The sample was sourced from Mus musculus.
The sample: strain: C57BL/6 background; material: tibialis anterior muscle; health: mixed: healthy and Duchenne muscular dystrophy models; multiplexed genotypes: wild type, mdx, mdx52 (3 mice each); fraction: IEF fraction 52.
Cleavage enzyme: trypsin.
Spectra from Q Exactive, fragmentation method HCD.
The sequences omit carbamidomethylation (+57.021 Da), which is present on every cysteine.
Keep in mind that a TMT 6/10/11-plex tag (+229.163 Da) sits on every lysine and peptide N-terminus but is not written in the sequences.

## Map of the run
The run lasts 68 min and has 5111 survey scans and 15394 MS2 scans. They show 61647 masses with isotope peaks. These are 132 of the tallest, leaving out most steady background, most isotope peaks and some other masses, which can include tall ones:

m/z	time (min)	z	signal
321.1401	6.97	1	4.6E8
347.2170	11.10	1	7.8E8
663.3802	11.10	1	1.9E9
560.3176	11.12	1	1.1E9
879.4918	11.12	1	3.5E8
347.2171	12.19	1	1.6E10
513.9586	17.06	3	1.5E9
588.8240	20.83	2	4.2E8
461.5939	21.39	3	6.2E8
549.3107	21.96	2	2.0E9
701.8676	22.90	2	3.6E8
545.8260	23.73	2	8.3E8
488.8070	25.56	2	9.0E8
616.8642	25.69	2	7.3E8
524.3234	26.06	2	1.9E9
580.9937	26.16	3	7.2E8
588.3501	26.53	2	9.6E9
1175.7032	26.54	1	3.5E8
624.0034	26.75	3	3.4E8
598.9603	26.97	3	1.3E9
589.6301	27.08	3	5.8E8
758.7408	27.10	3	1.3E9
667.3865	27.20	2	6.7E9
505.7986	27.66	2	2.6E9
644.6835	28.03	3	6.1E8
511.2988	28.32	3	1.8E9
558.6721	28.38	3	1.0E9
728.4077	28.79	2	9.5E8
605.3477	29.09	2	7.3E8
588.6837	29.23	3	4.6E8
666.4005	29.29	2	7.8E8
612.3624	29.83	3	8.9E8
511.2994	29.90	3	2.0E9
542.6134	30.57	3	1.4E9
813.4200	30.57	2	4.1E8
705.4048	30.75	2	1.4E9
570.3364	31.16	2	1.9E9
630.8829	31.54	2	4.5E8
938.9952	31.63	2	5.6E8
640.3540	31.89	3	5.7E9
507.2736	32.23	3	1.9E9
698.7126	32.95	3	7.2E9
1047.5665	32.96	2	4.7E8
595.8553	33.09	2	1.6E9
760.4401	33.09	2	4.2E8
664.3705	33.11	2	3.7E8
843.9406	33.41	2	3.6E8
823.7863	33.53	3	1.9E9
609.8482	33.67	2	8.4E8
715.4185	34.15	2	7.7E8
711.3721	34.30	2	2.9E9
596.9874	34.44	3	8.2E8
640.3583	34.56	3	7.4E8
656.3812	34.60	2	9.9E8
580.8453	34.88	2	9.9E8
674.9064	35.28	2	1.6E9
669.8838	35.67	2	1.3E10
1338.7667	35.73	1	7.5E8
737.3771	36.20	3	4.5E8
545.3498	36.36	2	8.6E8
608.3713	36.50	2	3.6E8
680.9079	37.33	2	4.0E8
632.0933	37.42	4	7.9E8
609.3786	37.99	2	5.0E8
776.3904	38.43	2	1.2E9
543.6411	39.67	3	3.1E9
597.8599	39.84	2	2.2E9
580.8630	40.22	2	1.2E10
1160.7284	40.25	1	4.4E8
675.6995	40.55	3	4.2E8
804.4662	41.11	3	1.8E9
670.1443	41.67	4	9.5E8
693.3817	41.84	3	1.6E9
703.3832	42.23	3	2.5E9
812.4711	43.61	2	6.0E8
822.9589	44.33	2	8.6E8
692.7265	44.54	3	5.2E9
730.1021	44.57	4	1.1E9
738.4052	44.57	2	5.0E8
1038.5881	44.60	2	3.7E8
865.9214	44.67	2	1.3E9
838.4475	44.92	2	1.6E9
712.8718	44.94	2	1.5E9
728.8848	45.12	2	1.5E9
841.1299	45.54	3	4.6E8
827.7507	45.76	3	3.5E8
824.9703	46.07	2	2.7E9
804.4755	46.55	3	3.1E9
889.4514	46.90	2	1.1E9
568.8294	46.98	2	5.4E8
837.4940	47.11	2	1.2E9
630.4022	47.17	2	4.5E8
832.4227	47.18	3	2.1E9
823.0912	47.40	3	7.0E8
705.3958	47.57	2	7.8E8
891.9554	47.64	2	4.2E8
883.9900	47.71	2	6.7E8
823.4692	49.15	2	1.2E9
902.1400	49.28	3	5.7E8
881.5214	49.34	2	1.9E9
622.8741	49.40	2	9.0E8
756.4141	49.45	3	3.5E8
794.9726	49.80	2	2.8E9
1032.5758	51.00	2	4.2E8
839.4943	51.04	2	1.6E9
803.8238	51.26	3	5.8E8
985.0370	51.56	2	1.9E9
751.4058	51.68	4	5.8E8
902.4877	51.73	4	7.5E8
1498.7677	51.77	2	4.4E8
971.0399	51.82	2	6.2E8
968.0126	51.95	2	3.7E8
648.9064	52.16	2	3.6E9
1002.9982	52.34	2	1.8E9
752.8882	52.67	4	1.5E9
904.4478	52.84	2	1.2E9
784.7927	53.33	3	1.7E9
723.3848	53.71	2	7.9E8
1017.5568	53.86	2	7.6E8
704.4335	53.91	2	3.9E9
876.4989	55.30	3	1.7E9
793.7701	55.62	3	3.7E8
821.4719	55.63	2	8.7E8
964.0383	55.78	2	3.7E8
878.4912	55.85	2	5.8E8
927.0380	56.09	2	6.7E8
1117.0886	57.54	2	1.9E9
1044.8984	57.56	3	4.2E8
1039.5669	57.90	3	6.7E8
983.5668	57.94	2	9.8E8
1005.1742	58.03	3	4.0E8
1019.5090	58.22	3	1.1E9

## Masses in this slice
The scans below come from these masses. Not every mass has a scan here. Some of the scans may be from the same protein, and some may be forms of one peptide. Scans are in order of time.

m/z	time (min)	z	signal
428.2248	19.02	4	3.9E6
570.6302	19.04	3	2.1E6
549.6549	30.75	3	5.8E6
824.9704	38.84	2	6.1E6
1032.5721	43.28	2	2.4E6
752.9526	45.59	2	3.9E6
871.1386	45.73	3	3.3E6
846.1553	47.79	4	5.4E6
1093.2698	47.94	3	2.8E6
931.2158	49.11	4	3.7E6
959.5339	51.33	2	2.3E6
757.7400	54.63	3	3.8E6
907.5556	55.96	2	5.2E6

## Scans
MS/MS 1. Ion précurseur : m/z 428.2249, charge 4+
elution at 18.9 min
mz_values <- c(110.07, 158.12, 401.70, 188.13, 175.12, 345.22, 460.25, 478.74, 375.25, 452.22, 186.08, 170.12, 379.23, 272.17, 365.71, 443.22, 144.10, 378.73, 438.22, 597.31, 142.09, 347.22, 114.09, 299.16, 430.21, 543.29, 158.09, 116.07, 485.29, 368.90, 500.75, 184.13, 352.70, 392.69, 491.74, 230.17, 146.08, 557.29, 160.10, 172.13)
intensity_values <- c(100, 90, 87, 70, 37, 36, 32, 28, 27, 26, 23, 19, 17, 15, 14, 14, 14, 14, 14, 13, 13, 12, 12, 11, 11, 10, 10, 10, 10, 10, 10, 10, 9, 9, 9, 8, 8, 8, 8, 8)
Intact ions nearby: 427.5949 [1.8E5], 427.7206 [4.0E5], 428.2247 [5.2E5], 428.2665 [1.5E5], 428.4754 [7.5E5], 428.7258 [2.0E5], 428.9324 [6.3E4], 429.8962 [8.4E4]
Peaks accounted for: 175.12 = y1 +R, 345.22 = y3 +AV, 460.25 = y4 +D, 597.31 = y5 +H, 299.16 = y5^2+, 401.70 = b5^2+, 452.22 = b6^2+ +T, 500.75 = b7^2+ +P, 557.29 = b8^2+ +L, 158.09 = y1-NH3, 392.69 = b5-H2O^2+, 491.74 = b7-H2O^2+, 110.07 = immonium H, 230.17 = whole tag
Top hit: DREGDTPLHDAVR
Posterior probability: 99%
Lower-ranked matches: none

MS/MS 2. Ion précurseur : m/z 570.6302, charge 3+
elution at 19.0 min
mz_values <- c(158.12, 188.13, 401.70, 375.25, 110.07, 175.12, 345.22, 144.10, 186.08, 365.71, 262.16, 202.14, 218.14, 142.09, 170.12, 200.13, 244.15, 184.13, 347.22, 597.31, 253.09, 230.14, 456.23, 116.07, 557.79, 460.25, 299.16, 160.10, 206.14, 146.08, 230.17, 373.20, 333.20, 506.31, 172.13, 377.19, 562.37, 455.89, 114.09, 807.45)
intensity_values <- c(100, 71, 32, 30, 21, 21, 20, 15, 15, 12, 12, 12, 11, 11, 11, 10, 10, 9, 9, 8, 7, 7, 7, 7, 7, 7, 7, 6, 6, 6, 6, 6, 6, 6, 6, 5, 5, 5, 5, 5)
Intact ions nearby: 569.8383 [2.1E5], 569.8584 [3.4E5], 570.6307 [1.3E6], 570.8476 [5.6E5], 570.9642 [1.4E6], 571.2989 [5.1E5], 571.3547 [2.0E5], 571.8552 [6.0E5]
Same neutral mass as scan 1, in a different charge state and at about the same time. Shared peaks include that scan's b5^2+, y1, y3, y4, y5 and y5^2+.
Peaks accounted for: 175.12 = y1 +R, 345.22 = y3 +AV, 460.25 = y4 +D, 597.31 = y5 +H, 299.16 = y5^2+, 807.45 = y7 +PL, 401.70 = b5^2+, 110.07 = immonium H, 230.17 = whole tag
Top hit: DREGDTPLHDAVR
Posterior probability: 99%
Lower-ranked matches: none

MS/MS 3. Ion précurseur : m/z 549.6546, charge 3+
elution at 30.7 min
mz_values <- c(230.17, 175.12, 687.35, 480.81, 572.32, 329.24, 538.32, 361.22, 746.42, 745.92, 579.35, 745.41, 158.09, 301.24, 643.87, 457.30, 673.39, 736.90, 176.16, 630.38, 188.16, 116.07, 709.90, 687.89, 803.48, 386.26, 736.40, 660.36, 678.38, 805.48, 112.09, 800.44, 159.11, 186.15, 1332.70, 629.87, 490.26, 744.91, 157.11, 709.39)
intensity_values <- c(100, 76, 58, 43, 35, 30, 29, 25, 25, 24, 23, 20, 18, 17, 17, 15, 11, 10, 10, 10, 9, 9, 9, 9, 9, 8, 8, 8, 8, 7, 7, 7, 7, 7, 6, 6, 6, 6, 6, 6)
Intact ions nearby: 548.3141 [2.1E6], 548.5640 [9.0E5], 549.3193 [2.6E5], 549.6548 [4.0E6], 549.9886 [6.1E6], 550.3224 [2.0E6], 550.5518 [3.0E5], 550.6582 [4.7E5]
Peaks accounted for: 175.12 = y1 +R, 361.22 = y3 +SV, 490.26 = y4 +E, 480.81 = y6^2+ +IK, 538.32 = y7^2+ +D, 329.24 = b1 +V, 457.30 = b2 +Q, 572.32 = b3 +D, 687.35 = b4 +D, 800.44 = b5 +I, 579.35 = b6^2+ +K, 643.87 = b7^2+ +E, 157.11 = y1-H2O, 158.09 = y1-NH3, 678.38 = b8-H2O^2+, 301.24 = a1, 112.09 = immonium R-NH3, 230.17 = whole tag
Top hit: VQDDIKESVR
Posterior probability: 99%
Lower-ranked matches: none

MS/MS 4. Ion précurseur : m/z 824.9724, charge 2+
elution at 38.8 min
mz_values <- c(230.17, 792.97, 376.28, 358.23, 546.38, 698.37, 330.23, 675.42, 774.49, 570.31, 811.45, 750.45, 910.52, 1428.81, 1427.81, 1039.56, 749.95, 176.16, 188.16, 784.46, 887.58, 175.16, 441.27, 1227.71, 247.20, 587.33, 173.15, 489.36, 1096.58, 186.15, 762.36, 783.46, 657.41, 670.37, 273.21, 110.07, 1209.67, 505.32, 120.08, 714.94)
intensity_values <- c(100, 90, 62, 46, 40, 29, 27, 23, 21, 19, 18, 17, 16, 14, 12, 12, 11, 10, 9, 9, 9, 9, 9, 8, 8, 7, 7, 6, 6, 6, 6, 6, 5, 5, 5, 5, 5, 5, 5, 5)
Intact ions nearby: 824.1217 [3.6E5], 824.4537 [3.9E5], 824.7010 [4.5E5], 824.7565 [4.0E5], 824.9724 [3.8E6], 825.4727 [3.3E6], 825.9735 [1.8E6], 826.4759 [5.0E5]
Peaks accounted for: 376.28 = y1 +K, 489.36 = y2 +I, 546.38 = y3 +G, 675.42 = y4 +E, 774.49 = y5 +V, 887.58 = y6 +I, 358.23 = b1 +Q, 762.36 = b4 +M[Oxidation]EQ, 657.41 = y4-H2O, 1227.71 = y9-CH4SO, 441.27 = b2-CH4SO, 570.31 = b3-CH4SO, 698.37 = b4-CH4SO, 811.45 = b5-CH4SO, 910.52 = b6-CH4SO, 1039.56 = b7-CH4SO, 1096.58 = b8-CH4SO, 1209.67 = b9-CH4SO, 330.23 = a1, 792.97 = precursor-CH4SO^2+, 230.17 = whole tag
Top hit: QM[Oxidation]EQIVEGIK
Posterior probability: 99%
Lower-ranked matches: none

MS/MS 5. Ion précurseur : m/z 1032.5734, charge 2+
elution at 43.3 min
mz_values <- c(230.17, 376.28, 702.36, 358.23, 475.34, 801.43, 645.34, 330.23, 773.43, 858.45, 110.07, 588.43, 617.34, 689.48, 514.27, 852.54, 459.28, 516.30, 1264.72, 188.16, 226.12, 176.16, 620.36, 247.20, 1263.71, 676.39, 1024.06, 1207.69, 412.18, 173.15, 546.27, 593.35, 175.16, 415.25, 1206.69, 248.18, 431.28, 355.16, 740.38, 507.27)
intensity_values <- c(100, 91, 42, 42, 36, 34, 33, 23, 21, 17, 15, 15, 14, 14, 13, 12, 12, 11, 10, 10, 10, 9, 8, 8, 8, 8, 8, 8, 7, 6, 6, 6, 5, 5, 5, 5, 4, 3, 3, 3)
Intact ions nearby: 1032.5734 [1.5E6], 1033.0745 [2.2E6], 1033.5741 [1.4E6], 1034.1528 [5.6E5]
Peaks accounted for: 376.28 = y1 +K, 475.34 = y2 +V, 588.43 = y3 +L, 689.48 = y4 +T, 852.54 = y5 +Y, 1206.69 = y8 +PQE, 1263.71 = y9 +G, 358.23 = b1 +Q, 459.28 = b2 +T, 516.30 = b3 +G, 645.34 = b4 +E, 702.36 = b5 +G, 801.43 = b6 +V, 858.45 = b7 +G, 330.23 = a1, 431.28 = a2, 617.34 = a4, 773.43 = a6, 1024.06 = precursor-NH3^2+, 226.12 = internal-PQ, 355.16 = internal-PQE, 412.18 = internal-GPQE, 230.17 = whole tag, 1207.69 = y8 M+1, 1264.72 = y9 M+1
Top hit: QTGEGVGPQEYTLVK
Posterior probability: 99%
Lower-ranked matches: none

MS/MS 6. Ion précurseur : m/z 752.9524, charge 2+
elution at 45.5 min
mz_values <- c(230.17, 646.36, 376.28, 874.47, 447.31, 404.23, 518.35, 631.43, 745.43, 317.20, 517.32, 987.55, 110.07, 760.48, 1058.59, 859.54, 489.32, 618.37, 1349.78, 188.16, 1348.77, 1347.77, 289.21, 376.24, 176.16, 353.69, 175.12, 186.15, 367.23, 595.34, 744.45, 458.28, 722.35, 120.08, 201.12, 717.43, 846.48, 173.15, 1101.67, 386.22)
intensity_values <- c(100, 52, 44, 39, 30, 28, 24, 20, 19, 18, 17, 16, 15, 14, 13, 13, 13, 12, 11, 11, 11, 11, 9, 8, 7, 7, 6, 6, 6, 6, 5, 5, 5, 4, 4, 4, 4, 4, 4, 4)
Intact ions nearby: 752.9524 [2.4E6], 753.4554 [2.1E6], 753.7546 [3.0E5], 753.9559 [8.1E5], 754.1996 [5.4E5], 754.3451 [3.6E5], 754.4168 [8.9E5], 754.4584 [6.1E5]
Peaks accounted for: 376.28 = y1 +K, 447.31 = y2 +A, 518.35 = y3 +A, 631.43 = y4 +L, 760.48 = y5 +E, 859.54 = y6 +V, 1101.67 = y8 +LE, 317.20 = b1 +S, 404.23 = b2 +S, 517.32 = b3 +L, 646.36 = b4 +E, 745.43 = b5 +V, 874.47 = b6 +E, 987.55 = b7 +L, 1058.59 = b8 +A, 386.22 = b2-H2O, 289.21 = a1, 376.24 = a2, 489.32 = a3, 618.37 = a4, 717.43 = a5, 846.48 = a6, 744.45 = precursor-NH3^2+, 201.12 = internal-SL, 230.17 = whole tag
Top hit: SSLEVELAAK
Posterior probability: 99%
Lower-ranked matches: none

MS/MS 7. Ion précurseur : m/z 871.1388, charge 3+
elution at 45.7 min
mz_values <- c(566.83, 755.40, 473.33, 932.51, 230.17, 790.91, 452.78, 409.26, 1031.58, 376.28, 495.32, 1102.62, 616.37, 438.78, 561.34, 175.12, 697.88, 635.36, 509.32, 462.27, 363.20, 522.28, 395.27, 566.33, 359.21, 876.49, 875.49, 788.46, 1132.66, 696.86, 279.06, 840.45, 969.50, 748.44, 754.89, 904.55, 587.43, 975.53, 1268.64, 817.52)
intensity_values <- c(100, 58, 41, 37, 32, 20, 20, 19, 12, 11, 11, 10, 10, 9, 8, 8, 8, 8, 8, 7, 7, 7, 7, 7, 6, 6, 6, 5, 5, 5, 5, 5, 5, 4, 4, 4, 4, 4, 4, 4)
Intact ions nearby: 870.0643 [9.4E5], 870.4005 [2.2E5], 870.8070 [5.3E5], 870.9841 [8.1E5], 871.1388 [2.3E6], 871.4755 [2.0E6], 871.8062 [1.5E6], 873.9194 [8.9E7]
Peaks accounted for: 175.12 = y1 +R, 363.20 = y3 +ST, 462.27 = y4 +V, 561.34 = y5 +V, 788.46 = y7 +NI, 875.49 = y8 +S, 932.51 = y9 +G, 1031.58 = y10 +V, 1102.62 = y11 +A, 587.43 = b1 +K, 817.52 = b3 +TE, 409.26 = b3^2+, 904.55 = b4 +S, 452.78 = b4^2+, 509.32 = b5^2+ +I, 1132.66 = b6 +D, 566.83 = b6^2+, 616.37 = b7^2+ +V, 697.88 = b8^2+ +M[Dioxidation], 755.40 = b9^2+ +D, 790.91 = b10^2+ +A, 840.45 = b11^2+ +V, 969.50 = b14^2+ +GSN, 279.06 = internal-M[Dioxidation]D, 230.17 = whole tag, 876.49 = y8 M+1
Top hit: KTESIDVM[Dioxidation]DAVGSNIVVSTR
Posterior probability: 90%
Lower-ranked matches: none

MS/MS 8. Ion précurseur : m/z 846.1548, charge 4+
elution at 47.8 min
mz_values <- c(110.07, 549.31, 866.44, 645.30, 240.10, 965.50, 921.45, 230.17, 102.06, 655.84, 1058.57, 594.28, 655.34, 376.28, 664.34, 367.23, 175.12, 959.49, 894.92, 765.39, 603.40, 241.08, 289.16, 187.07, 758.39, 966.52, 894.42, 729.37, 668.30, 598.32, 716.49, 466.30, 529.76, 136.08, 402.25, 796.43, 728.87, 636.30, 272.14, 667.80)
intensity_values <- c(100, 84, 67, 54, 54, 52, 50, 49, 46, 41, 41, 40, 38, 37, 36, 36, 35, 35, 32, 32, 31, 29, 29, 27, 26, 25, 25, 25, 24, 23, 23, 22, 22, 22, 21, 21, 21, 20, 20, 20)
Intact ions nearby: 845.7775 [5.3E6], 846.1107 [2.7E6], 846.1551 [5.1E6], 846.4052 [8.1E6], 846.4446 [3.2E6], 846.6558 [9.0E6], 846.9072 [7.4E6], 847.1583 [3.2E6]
Peaks accounted for: 175.12 = y1 +R, 289.16 = y2 +N, 402.25 = y3 +I, 549.31 = y4 +F, 664.34 = y5 +D, 765.39 = y6 +T, 866.44 = y7 +T, 965.50 = y8 +V, 367.23 = b1 +H, 466.30 = b2 +V, 796.43 = b5 +CLG, 959.49 = b6 +Y, 1058.57 = b7 +V, 598.32 = b8^2+ +H, 655.34 = b9^2+ +N, 728.87 = b10^2+ +F, 894.42 = b13^2+ +SED, 272.14 = y2-NH3, 187.07 = internal-GE, 102.06 = immonium E, 110.07 = immonium H, 136.08 = immonium Y, 230.17 = whole tag, 655.84 = b9^2+ M+1, 729.37 = b10^2+ M+1, 894.92 = b13^2+ M+1
Top hit: HVCLGYVHNFSEDSGEEQVVTTDFINR
Posterior probability: 99%
Lower-ranked matches: none

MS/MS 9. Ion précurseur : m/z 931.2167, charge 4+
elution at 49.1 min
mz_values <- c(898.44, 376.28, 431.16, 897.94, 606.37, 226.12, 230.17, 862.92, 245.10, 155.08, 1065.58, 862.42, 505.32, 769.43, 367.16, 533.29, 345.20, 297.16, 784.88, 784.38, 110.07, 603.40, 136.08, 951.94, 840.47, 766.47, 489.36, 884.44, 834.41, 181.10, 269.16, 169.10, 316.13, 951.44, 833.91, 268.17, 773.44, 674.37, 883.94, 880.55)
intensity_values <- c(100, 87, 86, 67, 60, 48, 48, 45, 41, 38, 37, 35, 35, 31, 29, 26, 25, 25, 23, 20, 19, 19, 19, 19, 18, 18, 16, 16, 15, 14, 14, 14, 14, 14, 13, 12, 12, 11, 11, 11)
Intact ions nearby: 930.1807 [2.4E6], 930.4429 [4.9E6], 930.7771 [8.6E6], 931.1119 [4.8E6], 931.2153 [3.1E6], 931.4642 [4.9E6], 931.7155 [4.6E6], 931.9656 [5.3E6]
Peaks accounted for: 376.28 = y1 +K, 505.32 = y2 +E, 606.37 = y3 +T, 769.43 = y4 +Y, 840.47 = y5 +A, 1065.58 = y8 +PGA, 533.29 = y8^2+, 345.20 = b1 +D, 951.44 = b15^2+, 226.12 = internal-GAP, 268.17 = internal-LPG, 297.16 = internal-PGAA, 316.13 = internal-APM[Oxidation], 431.16 = internal-PM[Oxidation]AD, 110.07 = immonium H, 136.08 = immonium Y, 230.17 = whole tag, 951.94 = b15^2+ M+1
Top hit: DCFIVYQGH[Oxidation]HGDVGAPM[Oxidation]ADVILPGAAYTEK
Posterior probability: 15%
Lower-ranked matches: DCFIVYQGHH[Oxidation]GDVGAPM[Oxidation]ADVILPGAAYTEK (prob. 15%); none of these (prob. 70%)
The peaks do not settle the modification site.

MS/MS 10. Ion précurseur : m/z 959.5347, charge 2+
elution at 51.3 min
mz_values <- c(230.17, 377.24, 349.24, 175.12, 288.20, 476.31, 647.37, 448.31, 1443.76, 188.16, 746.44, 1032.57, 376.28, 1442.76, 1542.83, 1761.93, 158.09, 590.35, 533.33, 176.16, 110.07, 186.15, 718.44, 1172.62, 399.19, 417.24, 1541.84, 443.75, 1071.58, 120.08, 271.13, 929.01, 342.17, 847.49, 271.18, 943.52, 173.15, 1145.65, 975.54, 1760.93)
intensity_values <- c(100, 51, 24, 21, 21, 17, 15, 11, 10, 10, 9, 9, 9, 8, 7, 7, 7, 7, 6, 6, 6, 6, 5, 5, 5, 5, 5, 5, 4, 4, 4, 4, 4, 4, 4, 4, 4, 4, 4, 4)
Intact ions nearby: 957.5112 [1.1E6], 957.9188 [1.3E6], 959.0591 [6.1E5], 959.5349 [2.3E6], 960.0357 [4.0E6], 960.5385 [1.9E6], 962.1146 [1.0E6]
Peaks accounted for: 175.12 = y1 +R, 288.20 = y2 +I, 417.24 = y3 +E, 943.52 = y8, 1071.58 = y10 +GA, 1172.62 = y11 +T, 1442.76 = y15, 1541.84 = y16 +V, 377.24 = b1 +F, 476.31 = b2 +V, 533.33 = b3 +G, 590.35 = b4 +G, 647.37 = b5 +G, 746.44 = b6 +V, 847.49 = b7 +T, 975.54 = b9 +GA, 1032.57 = b10 +G, 1145.65 = b11 +L, 158.09 = y1-NH3, 271.18 = y2-NH3, 349.24 = a1, 448.31 = a2, 718.44 = a6, 120.08 = immonium F, 230.17 = whole tag, 1443.76 = y15 M+1, 1542.83 = y16 M+1
Top hit: FVGGGVTGAGLVQEEIR
Posterior probability: 99%
Lower-ranked matches: none

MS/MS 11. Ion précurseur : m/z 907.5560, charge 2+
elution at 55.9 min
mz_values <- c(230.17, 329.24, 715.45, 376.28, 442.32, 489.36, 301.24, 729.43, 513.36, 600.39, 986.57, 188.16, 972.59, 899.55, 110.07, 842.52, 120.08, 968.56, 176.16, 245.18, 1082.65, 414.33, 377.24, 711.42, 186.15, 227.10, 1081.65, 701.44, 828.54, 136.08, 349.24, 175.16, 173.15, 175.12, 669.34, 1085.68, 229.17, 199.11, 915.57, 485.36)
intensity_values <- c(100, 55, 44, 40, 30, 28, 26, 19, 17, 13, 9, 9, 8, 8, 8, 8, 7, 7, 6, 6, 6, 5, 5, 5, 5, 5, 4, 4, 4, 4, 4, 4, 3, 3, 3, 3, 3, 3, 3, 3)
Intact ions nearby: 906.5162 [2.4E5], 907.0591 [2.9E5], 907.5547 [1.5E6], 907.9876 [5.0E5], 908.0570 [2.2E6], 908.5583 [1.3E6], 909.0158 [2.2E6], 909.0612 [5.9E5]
Peaks accounted for: 376.28 = y1 +K, 489.36 = y2 +L, 715.45 = y4 +PE, 828.54 = y5 +L, 915.57 = y6 +S, 972.59 = y7 +G, 1085.68 = y8 +L, 329.24 = b1 +V, 442.32 = b2 +I, 513.36 = b3 +A, 600.39 = b4 +S, 729.43 = b5 +E, 842.52 = b6 +L, 899.55 = b7 +G, 986.57 = b8 +S, 711.42 = b5-H2O, 968.56 = b8-H2O, 1081.65 = b9-H2O, 301.24 = a1, 414.33 = a2, 485.36 = a3, 701.44 = a5, 199.11 = internal-PE-CO, 227.10 = internal-PE, 230.17 = whole tag, 1082.65 = b9-H2O M+1
Top hit: VIASELGSLPELK
Posterior probability: 99%
Lower-ranked matches: none

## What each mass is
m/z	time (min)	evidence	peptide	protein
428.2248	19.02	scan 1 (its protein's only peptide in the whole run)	DREGDTPLHDAVR	Ankrd1 (rests on one peptide)
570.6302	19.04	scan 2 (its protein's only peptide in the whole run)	DREGDTPLHDAVR	Ankrd1 (rests on one peptide)
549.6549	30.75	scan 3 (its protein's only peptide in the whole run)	VQDDIKESVR	Ecpas (rests on one peptide)
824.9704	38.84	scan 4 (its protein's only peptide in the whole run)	QM[Oxidation]EQIVEGIK	Ccdc93 (rests on one peptide)
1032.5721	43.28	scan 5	QTGEGVGPQEYTLVK	Lars1
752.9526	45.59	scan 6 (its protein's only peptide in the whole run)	SSLEVELAAK	Cux1 (rests on one peptide)
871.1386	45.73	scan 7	KTESIDVM[Dioxidation]DAVGSNIVVSTR	Ndufs1
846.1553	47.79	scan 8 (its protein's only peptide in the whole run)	HVCLGYVHNFSEDSGEEQVVTTDFINR	Pdpr (rests on one peptide)
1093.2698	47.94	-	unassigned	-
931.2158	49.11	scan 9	DCFIVYQGH[Oxidation]HGDVGAPM[Oxidation]ADVILPGAAYTEK (only a guess)	Ndufs1, if the peptide is right
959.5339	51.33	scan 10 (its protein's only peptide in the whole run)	FVGGGVTGAGLVQEEIR	Parg (rests on one peptide)
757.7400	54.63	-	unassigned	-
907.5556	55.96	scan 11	VIASELGSLPELK	Lars1

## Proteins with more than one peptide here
- Scans 5 and 11: 2 peptides of Leucine--tRNA ligase, cytoplasmic (Lars1, Q8BMJ2). These scans cover residues 256-270 and 973-985 of its 1178 residues.